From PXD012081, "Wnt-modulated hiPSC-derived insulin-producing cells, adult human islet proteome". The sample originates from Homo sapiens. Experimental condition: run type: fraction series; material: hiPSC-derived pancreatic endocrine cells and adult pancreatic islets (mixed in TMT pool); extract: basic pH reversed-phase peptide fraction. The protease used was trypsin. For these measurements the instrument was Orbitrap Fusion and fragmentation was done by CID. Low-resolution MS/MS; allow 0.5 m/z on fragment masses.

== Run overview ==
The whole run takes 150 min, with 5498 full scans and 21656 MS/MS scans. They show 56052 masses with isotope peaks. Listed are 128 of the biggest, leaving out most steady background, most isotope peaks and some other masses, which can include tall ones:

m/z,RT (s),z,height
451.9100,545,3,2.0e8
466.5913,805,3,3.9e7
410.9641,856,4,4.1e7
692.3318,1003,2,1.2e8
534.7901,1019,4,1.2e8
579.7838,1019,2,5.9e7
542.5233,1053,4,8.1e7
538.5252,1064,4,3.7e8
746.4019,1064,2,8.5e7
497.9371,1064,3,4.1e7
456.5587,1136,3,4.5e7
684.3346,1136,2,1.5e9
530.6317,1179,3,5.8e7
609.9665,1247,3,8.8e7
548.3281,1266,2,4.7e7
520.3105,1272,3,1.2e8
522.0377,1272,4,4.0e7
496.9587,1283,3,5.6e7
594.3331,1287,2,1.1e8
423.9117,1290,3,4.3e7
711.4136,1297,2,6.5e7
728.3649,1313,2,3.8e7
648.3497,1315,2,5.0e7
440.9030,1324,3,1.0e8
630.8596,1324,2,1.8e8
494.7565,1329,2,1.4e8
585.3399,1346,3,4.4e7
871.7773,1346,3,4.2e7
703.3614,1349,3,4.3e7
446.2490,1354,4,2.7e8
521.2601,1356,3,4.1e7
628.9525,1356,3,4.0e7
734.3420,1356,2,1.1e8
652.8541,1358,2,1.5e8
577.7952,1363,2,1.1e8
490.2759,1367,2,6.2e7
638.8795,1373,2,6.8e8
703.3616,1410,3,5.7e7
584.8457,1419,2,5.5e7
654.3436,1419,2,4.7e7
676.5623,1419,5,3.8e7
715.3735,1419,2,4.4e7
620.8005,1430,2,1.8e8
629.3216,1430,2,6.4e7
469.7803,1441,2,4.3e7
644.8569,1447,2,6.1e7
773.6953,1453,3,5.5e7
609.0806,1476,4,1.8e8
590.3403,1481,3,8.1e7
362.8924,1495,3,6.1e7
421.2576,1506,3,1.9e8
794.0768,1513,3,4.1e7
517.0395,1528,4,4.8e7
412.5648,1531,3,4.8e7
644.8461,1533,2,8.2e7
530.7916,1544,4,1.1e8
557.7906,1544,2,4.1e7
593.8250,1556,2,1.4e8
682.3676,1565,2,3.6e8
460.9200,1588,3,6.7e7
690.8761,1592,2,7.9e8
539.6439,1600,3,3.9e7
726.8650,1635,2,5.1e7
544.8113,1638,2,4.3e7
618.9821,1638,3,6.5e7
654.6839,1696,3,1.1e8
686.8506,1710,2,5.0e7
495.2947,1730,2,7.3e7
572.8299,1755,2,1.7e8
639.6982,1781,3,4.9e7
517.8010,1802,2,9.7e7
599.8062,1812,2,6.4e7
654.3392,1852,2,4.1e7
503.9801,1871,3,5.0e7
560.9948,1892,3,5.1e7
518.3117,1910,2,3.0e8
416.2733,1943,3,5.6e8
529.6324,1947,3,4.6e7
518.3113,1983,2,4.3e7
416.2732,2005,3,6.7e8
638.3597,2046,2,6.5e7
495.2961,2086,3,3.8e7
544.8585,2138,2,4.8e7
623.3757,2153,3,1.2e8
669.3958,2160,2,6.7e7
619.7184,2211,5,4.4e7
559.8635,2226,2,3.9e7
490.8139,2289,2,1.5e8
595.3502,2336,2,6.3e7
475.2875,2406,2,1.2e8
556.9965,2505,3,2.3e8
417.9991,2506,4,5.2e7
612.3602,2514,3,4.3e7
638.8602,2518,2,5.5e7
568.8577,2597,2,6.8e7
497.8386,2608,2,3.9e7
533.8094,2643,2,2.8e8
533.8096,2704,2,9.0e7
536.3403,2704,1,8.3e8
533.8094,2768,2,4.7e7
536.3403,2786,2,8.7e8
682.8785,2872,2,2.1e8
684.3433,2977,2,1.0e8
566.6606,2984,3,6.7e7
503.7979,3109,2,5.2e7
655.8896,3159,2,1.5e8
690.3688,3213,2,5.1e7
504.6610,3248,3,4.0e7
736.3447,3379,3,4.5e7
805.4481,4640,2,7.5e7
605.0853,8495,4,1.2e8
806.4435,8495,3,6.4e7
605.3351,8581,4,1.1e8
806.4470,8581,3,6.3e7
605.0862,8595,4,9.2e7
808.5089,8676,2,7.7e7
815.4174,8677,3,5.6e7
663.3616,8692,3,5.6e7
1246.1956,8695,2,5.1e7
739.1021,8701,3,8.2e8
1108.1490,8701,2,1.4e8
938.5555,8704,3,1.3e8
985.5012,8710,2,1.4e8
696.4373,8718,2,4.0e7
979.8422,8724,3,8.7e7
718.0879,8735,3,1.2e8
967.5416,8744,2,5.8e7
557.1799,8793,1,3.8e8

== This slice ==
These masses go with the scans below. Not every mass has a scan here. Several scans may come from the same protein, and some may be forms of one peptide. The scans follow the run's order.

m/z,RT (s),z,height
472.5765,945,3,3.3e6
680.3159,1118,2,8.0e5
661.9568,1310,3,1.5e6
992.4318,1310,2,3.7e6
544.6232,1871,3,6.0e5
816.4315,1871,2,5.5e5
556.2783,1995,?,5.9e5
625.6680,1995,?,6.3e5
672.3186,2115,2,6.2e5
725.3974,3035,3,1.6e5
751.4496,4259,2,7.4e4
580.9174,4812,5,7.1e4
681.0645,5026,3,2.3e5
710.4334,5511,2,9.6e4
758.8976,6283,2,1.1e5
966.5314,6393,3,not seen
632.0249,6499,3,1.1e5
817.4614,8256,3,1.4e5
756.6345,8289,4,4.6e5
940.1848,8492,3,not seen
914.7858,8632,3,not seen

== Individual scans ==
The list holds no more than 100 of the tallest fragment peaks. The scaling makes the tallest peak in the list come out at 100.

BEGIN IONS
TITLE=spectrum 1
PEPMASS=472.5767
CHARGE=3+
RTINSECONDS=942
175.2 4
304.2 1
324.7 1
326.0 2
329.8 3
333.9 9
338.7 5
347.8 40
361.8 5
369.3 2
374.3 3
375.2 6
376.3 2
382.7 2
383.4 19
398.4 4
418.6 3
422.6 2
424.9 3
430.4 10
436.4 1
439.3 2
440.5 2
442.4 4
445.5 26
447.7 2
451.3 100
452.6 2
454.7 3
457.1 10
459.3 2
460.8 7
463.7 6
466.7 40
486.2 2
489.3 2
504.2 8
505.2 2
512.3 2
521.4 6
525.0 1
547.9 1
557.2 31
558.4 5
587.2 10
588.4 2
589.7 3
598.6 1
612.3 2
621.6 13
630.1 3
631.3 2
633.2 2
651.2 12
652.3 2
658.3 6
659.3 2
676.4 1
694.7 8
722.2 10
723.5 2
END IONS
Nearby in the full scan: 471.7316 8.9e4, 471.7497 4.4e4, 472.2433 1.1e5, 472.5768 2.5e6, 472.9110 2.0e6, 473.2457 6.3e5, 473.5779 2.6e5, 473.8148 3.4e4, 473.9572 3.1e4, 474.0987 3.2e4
Annotation:
ion	m/z
y1	175.2
y3	375.2
y4	504.2
y5	651.2
y6	722.2
y6^2	361.8
y7^2	430.4
b2	442.4
b4^2	347.8
b5^2	383.4
b6^2	457.1
b7^2	521.4
b9^2	621.6
b3 or b8^2	557.2
precursor-H2O^3	466.7
y4 isotope	505.2
y5 isotope	652.3
Call: [TMT6plex]-VLDHAM[Oxidation]EAER
Confidence: 0.99
Other possibilities: nothing close

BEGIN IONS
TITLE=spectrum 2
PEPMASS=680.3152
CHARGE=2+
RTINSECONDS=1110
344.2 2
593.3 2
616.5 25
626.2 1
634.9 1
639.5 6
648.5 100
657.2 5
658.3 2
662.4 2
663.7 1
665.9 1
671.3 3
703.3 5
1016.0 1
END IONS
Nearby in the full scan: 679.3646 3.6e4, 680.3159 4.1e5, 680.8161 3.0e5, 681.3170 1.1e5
Annotation:
ion	m/z
y5	657.2
b1	344.2
b4	703.3
y5-H2O	639.5
precursor-H2O^2	671.3
y5 isotope	658.3
Call: [TMT6plex]-NPM[Oxidation]DFSTM[Oxidation]R
Confidence: 0.90
Other possibilities: nothing close

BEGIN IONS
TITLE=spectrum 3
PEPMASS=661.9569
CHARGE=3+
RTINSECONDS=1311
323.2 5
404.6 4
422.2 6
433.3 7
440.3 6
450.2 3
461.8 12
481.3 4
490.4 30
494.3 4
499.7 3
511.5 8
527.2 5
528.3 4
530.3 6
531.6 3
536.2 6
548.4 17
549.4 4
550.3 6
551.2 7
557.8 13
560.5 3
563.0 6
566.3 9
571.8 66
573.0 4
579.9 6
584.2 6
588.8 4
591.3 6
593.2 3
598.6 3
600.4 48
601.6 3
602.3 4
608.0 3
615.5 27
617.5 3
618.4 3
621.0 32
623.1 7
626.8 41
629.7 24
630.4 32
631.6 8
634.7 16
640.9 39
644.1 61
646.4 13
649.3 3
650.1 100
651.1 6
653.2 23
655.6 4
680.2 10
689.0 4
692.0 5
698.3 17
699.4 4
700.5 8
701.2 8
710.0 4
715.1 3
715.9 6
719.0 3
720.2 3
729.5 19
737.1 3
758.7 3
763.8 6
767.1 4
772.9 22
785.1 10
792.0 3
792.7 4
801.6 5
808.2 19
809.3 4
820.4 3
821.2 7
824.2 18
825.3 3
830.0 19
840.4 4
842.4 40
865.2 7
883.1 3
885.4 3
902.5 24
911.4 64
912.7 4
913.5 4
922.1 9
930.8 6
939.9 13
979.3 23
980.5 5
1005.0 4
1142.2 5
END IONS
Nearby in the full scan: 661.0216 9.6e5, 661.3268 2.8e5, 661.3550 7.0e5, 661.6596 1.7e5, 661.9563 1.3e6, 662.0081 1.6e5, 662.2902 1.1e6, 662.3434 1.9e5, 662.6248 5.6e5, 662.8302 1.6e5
Annotation:
ion	m/z
y6	527.2
y7	584.2
y8	640.9
y9	698.3
y10	785.1
y11	842.4
b4	548.4
b6	808.2
b7	865.2
b8	922.1
b8^2	461.8
b9	979.3
b9^2	490.4
b10^2	571.8
b11^2	600.4
b12^2	644.1
b15^2	729.5
b16^2	772.9
b18^2	830.0
b19^2	911.4
b20^2	939.9
y7-H2O	566.3
y9-H2O	680.2
b12-H2O^2	634.7
b19-H2O^2	902.5
b4 isotope	549.4
y9 isotope	699.4
b6 isotope	809.3
b9 isotope	980.5
Call: [TMT6plex]-SSGSPYGGGYGSGGGSGGYGS
Confidence: 0.99
Other possibilities: nothing close

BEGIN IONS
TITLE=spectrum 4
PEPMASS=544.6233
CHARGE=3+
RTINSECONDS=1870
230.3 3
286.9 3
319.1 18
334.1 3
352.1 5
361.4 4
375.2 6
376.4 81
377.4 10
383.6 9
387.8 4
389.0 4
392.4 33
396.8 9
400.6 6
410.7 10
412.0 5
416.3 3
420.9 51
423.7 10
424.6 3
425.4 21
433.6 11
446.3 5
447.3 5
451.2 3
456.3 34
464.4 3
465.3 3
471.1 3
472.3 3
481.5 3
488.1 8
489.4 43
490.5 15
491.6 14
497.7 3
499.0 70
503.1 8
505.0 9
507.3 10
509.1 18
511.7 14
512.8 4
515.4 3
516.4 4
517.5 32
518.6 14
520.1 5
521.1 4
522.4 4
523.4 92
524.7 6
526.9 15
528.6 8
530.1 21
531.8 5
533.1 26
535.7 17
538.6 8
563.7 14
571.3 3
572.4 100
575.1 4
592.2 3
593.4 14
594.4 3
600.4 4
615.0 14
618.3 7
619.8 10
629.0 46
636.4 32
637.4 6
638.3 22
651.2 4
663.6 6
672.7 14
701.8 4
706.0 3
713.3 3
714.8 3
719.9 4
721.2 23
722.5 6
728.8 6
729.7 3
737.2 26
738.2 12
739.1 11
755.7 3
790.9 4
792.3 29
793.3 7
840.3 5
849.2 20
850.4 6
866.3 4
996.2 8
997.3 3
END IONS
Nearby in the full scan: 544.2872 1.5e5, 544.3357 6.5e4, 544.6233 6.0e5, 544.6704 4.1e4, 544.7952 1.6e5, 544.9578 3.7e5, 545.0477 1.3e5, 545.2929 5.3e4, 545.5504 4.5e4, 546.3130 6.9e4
Annotation:
ion	m/z
y1	376.4
y2	489.4
y3	636.4
y4^2	392.4
y5	840.3
y5^2	420.9
y6^2	456.3
b3	593.4
b4	721.2
b5	792.3
b5^2	396.8
b6	849.2
b6^2	425.4
b7^2	499.0
b8^2	572.4
b9^2	629.0
b9-H2O^2	619.8
y1 isotope	377.4
y2 isotope	490.5
b3 isotope	594.4
y3 isotope	637.4
b5 isotope	793.3
b6 isotope	850.4
Call: [TMT6plex]-AYEQAGM[Oxidation]M[Oxidation]LK[TMT6plex]
Confidence: 0.99
Other possibilities: nothing close

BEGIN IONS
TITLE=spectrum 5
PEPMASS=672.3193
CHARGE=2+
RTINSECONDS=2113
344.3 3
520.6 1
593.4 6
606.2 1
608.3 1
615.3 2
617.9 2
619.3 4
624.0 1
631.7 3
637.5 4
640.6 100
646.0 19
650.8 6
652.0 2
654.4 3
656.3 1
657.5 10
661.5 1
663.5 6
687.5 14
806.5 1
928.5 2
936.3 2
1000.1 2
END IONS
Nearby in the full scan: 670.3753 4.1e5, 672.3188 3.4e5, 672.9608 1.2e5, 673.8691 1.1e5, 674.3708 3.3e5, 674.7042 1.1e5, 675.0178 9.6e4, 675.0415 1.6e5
Compared with scan 2, this peptide measures about 15.99 Da lighter. The peaks in common include that scan's b1 and y5. Shifted by that mass: scan 2's b4 to 687.5.
Annotation:
ion	m/z
y5	657.5
b1	344.3
b4	687.5
y5-NH3	640.6
precursor-H2O^2	663.5
Call: [TMT6plex]-NPMDFSTM[Oxidation]R
Confidence: 0.80
Other possibilities: nothing close

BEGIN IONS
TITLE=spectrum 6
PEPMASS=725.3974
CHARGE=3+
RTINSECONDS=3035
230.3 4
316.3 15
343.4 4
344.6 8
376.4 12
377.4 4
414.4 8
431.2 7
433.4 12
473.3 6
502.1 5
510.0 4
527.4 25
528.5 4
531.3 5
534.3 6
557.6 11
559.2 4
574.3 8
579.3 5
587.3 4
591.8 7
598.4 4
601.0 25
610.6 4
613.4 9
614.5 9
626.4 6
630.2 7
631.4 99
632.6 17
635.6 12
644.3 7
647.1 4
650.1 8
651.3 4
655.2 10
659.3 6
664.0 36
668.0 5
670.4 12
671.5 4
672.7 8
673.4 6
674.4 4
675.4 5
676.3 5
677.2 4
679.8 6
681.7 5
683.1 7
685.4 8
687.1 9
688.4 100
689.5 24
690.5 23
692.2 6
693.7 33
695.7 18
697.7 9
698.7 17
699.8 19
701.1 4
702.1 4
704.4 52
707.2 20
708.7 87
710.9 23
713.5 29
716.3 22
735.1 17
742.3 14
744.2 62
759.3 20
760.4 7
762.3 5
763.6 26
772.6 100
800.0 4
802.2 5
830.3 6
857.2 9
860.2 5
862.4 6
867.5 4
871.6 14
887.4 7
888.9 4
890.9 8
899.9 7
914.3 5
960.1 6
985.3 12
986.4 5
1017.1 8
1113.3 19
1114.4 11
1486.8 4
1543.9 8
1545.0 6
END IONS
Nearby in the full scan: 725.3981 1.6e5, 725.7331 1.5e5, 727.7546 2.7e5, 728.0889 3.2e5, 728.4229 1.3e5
Annotation:
ion	m/z
y1	376.4
y2	433.4
y3	534.3
y4	631.4
y4^2	316.3
y5	688.4
y6	759.3
y8	887.4
y10^2	531.3
y12^2	659.3
b1	343.4
b2	414.4
b3	527.4
b4	614.5
b8^2	557.6
b9^2	601.0
b12^2	708.7
b13	1486.8
b13^2	744.2
b14	1543.9
b14^2	772.6
b16^2	871.6
b17^2	899.9
y4-H2O	613.4
y5-H2O	670.4
b10-H2O^2	635.6
b11-H2O^2	664.0
b13-H2O^2	735.1
b14-H2O^2	763.6
b5 or y6-NH3	742.3
y1 isotope	377.4
b3 isotope	528.5
y4 isotope	632.6
y5 isotope	689.5
y6 isotope	760.4
b14 isotope	1545.0
Call: [TMT6plex]-LALSQN[Deamidated]QQSSGAAGPTGK[TMT6plex]
Confidence: 0.75
Other possibilities: [TMT6plex]-LALSQ[Deamidated]NQQSSGAAGPTGK[TMT6plex], probability 0.15

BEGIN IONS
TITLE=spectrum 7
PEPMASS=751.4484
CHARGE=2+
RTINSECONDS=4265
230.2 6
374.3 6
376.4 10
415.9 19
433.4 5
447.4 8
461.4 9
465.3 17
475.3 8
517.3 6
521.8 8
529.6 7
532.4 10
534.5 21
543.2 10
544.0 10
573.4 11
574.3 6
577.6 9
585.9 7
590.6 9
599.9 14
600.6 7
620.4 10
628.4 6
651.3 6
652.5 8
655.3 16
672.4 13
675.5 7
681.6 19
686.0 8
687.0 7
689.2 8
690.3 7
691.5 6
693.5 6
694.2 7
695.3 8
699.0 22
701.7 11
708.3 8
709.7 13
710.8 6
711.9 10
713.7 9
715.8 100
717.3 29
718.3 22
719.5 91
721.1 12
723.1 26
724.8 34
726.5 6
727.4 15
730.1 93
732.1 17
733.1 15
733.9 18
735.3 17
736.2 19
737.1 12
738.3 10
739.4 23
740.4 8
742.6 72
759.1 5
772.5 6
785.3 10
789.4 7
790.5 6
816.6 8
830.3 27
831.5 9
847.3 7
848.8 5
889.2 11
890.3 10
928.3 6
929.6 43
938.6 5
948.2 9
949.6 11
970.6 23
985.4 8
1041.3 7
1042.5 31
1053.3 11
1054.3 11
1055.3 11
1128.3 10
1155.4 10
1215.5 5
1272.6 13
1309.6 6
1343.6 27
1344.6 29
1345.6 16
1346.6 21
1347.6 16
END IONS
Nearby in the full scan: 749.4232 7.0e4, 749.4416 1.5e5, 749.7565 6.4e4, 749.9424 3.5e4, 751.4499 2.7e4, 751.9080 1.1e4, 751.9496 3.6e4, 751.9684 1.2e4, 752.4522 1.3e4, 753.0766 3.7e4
Annotation:
ion	m/z
y5	573.4
y6	672.4
y7	785.3
y9	970.6
y12	1215.5
b2	374.3
b3	461.4
b4	532.4
b6	717.3
b7	830.3
b8	929.6
b9	1042.5
b12-H2O	1309.6
a3	433.4
precursor-H2O^2	742.6
b7 isotope	831.5
Call: [TMT6plex]-GSSAGQLVLITAR
Confidence: 0.99
Other possibilities: nothing close

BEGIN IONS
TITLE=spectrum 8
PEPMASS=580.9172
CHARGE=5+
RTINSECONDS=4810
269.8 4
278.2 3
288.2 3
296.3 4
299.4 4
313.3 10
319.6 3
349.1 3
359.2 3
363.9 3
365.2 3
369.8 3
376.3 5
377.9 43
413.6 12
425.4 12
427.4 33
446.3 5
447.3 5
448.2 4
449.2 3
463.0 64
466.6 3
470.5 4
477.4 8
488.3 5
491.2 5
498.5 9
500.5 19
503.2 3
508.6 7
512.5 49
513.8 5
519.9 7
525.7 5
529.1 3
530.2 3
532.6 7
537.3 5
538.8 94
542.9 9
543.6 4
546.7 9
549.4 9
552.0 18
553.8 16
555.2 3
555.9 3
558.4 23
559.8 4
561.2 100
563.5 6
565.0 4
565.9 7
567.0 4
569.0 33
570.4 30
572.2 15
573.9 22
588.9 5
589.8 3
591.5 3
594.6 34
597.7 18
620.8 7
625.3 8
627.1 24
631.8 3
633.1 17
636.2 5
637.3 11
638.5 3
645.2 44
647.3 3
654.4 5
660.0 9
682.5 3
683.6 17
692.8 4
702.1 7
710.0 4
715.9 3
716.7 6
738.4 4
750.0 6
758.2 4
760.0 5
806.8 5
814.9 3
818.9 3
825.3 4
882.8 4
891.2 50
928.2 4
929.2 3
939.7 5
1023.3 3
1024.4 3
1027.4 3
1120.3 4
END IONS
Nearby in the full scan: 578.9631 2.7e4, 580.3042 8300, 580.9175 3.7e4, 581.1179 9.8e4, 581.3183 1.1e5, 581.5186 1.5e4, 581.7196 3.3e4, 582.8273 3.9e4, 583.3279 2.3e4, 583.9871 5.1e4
Annotation:
ion	m/z
y2	288.2
y3	425.4
y5	637.3
y7^2	413.6
y10^2	561.2
y12^2	645.2
y15^3	546.7
y16^3	570.4
y19^3	660.0
y20^3	683.6
b2	488.3
b3	625.3
b3^2	313.3
b4^2	377.9
b5^2	427.4
b6^2	463.0
b8^2	569.0
b9^2	597.7
b10^2	633.1
b12^3	500.5
b15^2	891.2
b15^3	594.6
b7^2 or y9^2	512.5
b13^3 or y4	538.8
y18^3 or b16^3	627.1
Call: [TMT6plex]-EEHEVAVLGAPHNPAPPTSTVIHIR
Confidence: 0.99
Other possibilities: nothing close

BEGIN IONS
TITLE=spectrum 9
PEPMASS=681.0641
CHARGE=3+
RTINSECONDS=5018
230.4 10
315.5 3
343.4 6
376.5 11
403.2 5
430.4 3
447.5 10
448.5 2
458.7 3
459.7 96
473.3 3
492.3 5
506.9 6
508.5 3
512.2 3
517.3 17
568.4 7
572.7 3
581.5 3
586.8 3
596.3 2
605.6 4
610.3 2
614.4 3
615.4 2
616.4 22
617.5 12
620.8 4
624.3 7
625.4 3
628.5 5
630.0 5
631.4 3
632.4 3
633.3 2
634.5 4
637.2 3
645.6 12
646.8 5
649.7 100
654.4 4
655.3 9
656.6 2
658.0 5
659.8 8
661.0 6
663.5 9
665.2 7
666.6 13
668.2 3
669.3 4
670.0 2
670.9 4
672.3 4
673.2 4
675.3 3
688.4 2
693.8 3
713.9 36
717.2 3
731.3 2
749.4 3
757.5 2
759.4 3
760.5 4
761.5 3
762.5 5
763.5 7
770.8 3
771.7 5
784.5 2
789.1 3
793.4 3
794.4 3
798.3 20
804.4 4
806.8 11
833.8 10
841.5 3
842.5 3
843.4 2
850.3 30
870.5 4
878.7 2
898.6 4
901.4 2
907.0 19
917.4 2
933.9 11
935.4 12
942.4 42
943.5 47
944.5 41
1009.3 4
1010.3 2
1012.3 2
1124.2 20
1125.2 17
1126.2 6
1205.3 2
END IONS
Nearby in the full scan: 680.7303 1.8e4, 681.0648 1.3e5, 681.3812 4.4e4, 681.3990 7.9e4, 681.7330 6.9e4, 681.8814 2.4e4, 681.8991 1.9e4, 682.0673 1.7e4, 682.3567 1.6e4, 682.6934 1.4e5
Annotation:
ion	m/z
y1	376.5
y2	447.5
y4^2	459.7
y5^2	517.3
y8^2	713.9
y10^2	806.8
y11^2	850.3
b1	343.4
b4	616.4
b10^2	798.3
b11^2	833.8
y2 isotope	448.5
Call: [TMT6plex]-LSADTYEDLK[TMT6plex]AK[TMT6plex]
Confidence: 0.99
Other possibilities: nothing close

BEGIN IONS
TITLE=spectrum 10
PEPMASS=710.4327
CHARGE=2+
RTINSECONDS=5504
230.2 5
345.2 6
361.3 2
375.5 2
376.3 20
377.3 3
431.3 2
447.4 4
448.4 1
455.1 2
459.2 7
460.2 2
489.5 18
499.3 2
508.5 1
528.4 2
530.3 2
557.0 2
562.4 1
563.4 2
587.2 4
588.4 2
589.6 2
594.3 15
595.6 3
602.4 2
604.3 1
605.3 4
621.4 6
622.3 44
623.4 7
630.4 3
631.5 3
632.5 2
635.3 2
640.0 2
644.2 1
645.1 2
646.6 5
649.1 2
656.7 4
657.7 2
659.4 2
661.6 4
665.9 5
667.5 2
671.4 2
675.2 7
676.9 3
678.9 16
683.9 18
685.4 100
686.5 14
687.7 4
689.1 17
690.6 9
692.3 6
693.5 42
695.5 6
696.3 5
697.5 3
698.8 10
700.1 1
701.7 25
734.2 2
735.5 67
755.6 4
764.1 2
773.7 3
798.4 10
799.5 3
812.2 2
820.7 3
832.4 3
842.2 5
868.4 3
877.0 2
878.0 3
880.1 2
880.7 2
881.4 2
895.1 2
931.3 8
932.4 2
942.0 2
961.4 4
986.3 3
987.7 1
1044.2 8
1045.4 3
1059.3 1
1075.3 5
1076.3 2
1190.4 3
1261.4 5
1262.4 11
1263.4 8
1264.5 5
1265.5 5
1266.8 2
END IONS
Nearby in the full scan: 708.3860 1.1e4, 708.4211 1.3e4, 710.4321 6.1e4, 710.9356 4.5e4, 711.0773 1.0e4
Annotation:
ion	m/z
y1	376.3
y2	489.5
y4	685.4
y5	798.4
b1	345.2
b2	459.2
b3	622.3
b4	735.5
b5	832.4
b3-NH3	605.3
a2	431.3
a3	594.3
precursor-H2O^2	701.7
y1 isotope	377.3
b2 isotope	460.2
b3 isotope	623.4
y4 isotope	686.5
y5 isotope	799.5
Call: [TMT6plex]-DNYIPVIK[TMT6plex]
Confidence: 0.99
Other possibilities: nothing close

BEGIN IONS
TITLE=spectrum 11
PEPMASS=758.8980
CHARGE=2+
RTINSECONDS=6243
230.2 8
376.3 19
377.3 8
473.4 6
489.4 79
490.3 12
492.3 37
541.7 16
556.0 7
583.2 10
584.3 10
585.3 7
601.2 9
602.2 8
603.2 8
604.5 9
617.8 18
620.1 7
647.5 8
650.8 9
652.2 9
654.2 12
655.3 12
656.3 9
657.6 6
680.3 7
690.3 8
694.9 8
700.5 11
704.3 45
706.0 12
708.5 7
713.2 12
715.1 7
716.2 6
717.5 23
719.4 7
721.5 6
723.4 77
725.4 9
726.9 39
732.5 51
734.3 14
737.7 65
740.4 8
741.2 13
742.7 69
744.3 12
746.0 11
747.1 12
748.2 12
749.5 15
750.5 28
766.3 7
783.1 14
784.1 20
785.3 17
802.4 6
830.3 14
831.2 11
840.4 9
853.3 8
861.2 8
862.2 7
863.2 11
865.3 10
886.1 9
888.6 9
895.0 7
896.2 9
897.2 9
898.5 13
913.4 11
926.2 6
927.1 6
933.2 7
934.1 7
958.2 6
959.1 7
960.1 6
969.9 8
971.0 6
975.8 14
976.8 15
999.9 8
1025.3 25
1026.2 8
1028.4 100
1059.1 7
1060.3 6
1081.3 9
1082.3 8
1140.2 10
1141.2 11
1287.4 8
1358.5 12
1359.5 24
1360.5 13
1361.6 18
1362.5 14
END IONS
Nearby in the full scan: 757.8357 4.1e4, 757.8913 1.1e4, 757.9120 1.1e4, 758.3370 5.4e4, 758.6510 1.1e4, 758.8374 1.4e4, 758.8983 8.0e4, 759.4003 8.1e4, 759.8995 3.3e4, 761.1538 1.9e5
Annotation:
ion	m/z
y1	376.3
y2	489.4
y3	604.5
b1	377.3
b2	492.3
b3	652.2
b4	766.3
b5	913.4
b6	1028.4
y2 isotope	490.3
Call: [TMT6plex]-FDC[Carbamidomethyl]NFDLK[TMT6plex]
Confidence: 0.99
Other possibilities: nothing close

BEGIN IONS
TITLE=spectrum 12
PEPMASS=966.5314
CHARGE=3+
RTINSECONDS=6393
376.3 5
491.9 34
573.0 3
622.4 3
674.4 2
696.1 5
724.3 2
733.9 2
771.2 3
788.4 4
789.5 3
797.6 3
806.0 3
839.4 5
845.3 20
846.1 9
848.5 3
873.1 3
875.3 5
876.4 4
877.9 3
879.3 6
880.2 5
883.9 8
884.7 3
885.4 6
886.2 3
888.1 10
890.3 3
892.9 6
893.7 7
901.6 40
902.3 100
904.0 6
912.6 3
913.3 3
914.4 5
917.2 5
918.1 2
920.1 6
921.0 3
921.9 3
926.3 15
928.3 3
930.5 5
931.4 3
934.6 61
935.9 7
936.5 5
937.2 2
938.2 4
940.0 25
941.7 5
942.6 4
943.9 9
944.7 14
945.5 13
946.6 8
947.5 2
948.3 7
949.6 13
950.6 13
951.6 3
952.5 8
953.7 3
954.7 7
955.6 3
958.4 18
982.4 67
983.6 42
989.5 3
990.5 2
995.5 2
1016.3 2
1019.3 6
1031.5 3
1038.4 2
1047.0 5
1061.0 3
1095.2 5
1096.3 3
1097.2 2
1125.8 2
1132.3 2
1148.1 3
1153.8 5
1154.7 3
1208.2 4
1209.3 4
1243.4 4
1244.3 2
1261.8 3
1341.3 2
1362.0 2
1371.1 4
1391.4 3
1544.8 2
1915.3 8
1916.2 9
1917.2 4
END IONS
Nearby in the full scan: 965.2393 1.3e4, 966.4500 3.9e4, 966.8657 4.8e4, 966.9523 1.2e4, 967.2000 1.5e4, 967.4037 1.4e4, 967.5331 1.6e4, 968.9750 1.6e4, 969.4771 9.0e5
Annotation:
ion	m/z
y1	376.3
y4	674.4
y6	885.4
y7	982.4
y7^2	491.9
y15^2	941.7
b13^2	845.3
b14^2	902.3
b15^2	958.4
b19^2	1148.1
b21^2	1261.8
b15-H2O^2	949.6
y6 isotope	886.2
Call: [TMT6plex]-RAAC[Carbamidomethyl]QEAQVFGNQLIPPNAQVK[TMT6plex]
Confidence: 0.99
Other possibilities: nothing close

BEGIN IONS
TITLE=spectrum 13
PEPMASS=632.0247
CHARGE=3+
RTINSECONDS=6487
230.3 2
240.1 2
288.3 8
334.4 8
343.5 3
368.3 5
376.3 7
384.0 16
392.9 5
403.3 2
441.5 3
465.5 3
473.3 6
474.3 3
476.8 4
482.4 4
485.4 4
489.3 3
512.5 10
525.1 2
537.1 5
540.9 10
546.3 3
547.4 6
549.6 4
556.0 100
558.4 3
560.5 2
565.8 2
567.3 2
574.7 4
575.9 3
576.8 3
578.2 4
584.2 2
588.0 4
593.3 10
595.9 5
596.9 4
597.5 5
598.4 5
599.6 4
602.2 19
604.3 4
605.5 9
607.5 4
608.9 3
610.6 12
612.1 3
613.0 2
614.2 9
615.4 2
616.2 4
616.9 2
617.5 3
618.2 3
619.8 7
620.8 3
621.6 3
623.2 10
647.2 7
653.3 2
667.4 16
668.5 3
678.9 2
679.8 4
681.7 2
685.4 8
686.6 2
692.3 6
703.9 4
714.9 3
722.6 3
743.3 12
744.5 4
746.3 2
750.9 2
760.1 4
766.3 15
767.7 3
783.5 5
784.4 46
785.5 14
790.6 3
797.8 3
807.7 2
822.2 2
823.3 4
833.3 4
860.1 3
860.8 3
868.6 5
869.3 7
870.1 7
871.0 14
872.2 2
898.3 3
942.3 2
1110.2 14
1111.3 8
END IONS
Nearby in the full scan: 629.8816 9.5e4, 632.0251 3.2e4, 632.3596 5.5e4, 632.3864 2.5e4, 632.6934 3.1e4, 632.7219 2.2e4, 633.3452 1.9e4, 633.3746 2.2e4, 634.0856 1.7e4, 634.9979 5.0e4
Annotation:
ion	m/z
y2	288.3
y6	743.3
y7	871.0
y10	1110.2
y10^2	556.0
y11^2	605.5
b4	598.4
b5	685.4
b6	784.4
b9^2	512.5
b5-H2O	667.4
b6-H2O	766.3
b5-H2O isotope	668.5
b6 isotope	785.5
y7 isotope	872.2
y10 isotope	1111.3
Call: [TMT6plex]-AAILSVPAAQNPEDLR
Confidence: 0.99
Other possibilities: nothing close

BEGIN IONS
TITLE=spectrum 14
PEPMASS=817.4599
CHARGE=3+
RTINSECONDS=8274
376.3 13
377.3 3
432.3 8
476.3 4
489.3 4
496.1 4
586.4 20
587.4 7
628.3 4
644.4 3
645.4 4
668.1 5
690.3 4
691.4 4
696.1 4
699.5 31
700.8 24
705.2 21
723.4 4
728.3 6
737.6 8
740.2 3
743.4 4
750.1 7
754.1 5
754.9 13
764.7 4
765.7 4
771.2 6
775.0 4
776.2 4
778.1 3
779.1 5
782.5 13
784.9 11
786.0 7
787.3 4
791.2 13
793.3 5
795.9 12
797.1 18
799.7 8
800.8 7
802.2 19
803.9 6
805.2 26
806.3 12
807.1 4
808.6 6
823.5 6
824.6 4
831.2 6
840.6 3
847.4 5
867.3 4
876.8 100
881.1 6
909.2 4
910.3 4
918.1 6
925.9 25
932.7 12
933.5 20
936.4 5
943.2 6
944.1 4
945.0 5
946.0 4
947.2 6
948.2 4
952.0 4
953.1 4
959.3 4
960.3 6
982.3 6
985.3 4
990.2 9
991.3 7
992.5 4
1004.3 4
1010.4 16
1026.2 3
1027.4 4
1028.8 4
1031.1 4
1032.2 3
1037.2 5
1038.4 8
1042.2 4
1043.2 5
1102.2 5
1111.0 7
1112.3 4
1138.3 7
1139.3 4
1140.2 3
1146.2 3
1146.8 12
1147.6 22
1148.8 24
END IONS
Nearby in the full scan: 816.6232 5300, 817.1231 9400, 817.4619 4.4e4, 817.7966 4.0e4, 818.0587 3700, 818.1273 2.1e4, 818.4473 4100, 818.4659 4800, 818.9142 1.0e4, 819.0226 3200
Annotation:
ion	m/z
y1	376.3
y2	489.3
y3	586.4
y4	699.5
y8^2	700.8
y13^2	1010.4
b2	432.3
b4	690.3
b5	805.2
b8^2	705.2
b11^2	876.8
b14^2	1038.4
y1 isotope	377.3
y3 isotope	587.4
b5 isotope	806.3
Call: [TMT6plex]-SDEEDFVK[TMT6plex]VEDLPLK[TMT6plex]
Confidence: 0.99
Other possibilities: nothing close

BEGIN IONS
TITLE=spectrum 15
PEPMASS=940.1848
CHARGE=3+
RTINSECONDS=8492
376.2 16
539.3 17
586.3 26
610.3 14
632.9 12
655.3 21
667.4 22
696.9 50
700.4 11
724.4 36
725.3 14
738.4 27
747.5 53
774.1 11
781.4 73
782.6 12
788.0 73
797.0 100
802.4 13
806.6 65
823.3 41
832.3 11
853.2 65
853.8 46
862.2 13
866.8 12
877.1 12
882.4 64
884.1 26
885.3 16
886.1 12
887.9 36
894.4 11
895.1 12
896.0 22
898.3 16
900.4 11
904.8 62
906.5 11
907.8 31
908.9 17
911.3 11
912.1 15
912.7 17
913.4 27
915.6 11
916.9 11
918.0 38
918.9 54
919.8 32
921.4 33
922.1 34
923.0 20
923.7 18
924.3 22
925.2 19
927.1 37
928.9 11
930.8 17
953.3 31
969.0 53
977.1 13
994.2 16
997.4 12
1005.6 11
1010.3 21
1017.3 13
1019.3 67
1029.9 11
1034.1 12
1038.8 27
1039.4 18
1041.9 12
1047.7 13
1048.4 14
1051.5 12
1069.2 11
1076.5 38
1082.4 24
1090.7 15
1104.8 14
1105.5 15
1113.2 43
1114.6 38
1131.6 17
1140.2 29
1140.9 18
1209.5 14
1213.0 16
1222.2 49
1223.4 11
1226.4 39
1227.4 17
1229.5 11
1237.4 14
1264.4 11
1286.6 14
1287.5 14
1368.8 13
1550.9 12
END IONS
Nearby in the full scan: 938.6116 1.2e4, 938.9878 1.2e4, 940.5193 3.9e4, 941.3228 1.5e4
Annotation:
ion	m/z
y1	376.2
y2	539.3
y3	610.3
y4	667.4
y5	724.4
y6	781.4
y7	882.4
y8	953.3
b7^2	632.9
b8^2	696.9
b9^2	747.5
b10^2	797.0
b11^2	853.8
b13^2	969.0
b14^2	1019.3
b16^2	1076.5
b19^2	1222.2
b10-H2O^2	788.0
b18-H2O^2	1131.6
y5 isotope	725.3
y6 isotope	782.6
Call: [TMT6plex]-DK[TMT6plex]NFSTLQTVLC[Carbamidomethyl]ATGGGAYK[TMT6plex]
Confidence: 0.99
Other possibilities: nothing close

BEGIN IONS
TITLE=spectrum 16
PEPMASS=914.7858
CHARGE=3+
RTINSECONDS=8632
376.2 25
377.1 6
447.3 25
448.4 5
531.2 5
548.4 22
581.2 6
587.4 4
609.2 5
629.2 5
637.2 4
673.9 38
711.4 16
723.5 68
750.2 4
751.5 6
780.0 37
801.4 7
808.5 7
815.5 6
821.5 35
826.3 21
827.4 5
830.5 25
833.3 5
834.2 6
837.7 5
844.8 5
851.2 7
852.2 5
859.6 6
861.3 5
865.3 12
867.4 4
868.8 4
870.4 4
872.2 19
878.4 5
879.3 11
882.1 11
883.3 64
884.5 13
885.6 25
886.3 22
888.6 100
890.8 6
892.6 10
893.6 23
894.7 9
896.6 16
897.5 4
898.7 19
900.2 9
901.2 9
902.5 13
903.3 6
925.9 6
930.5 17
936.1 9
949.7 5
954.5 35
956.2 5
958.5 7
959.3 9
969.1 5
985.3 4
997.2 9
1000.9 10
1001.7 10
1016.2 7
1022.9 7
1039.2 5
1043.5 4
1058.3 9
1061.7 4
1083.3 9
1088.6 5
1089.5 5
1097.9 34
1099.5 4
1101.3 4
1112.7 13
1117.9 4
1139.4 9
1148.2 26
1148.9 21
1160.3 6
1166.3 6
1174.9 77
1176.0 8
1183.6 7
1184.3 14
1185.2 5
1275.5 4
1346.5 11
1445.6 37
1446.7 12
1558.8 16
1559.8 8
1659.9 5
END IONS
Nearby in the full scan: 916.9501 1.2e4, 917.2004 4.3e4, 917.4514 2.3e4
Annotation:
ion	m/z
y1	376.2
y2	447.3
y3	548.4
y4	711.4
y5	826.3
y6	883.3
y7	954.5
b3	531.2
b9	1275.5
b10	1346.5
b10^2	673.9
b11	1445.6
b11^2	723.5
b12	1558.8
b12^2	780.0
b13	1659.9
b13^2	830.5
b15^2	930.5
b16^2	959.3
b18^2	1097.9
b19^2	1148.9
b20^2	1184.3
y5-H2O	808.5
b13-H2O^2	821.5
b19-H2O^2	1139.4
b20-H2O^2	1174.9
y1 isotope	377.1
y2 isotope	448.4
y5 isotope	827.4
b11 isotope	1446.7
b12 isotope	1559.8
Call: [TMT6plex]-SDVTSYDYDAVLTEAGDYTAK[TMT6plex]
Confidence: 0.99
Other possibilities: nothing close

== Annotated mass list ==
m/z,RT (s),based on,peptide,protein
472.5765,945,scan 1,[TMT6plex]-VLDHAM[Oxidation]EAER,SPTBN2
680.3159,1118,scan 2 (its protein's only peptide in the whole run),[TMT6plex]-NPM[Oxidation]DFSTM[Oxidation]R,BAZ2A (rests on one peptide)
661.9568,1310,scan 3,[TMT6plex]-SSGSPYGGGYGSGGGSGGYGS,HNRNPA3
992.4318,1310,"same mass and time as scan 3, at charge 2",[TMT6plex]-SSGSPYGGGYGSGGGSGGYGS,HNRNPA3
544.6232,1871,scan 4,[TMT6plex]-AYEQAGM[Oxidation]M[Oxidation]LK[TMT6plex],NAPG
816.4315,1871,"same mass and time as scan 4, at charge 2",[TMT6plex]-AYEQAGM[Oxidation]M[Oxidation]LK[TMT6plex],NAPG
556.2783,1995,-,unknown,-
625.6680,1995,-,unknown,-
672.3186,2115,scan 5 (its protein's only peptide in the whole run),[TMT6plex]-NPMDFSTM[Oxidation]R (uncertain),"BAZ2A, if the peptide is right (rests on one peptide)"
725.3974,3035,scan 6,[TMT6plex]-LALSQN[Deamidated]QQSSGAAGPTGK[TMT6plex] (site uncertain),LUC7L3
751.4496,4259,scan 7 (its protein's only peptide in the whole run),[TMT6plex]-GSSAGQLVLITAR,TMEM219 (rests on one peptide)
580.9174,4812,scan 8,[TMT6plex]-EEHEVAVLGAPHNPAPPTSTVIHIR,IFITM3
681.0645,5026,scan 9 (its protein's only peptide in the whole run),[TMT6plex]-LSADTYEDLK[TMT6plex]AK[TMT6plex],CMIP (rests on one peptide)
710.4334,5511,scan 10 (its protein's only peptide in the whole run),[TMT6plex]-DNYIPVIK[TMT6plex],RHOBTB3 (rests on one peptide)
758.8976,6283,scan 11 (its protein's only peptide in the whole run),[TMT6plex]-FDC[Carbamidomethyl]NFDLK[TMT6plex],RNF167 (rests on one peptide)
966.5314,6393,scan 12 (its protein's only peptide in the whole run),[TMT6plex]-RAAC[Carbamidomethyl]QEAQVFGNQLIPPNAQVK[TMT6plex],AGK (rests on one peptide)
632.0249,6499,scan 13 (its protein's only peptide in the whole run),[TMT6plex]-AAILSVPAAQNPEDLR,NPRL3 (rests on one peptide)
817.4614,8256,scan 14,[TMT6plex]-SDEEDFVK[TMT6plex]VEDLPLK[TMT6plex],PCM1
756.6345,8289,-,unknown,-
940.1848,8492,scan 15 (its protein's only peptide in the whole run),[TMT6plex]-DK[TMT6plex]NFSTLQTVLC[Carbamidomethyl]ATGGGAYK[TMT6plex],PANK3 (rests on one peptide)
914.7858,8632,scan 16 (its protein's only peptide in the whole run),[TMT6plex]-SDVTSYDYDAVLTEAGDYTAK[TMT6plex],GLB1L2 (rests on one peptide)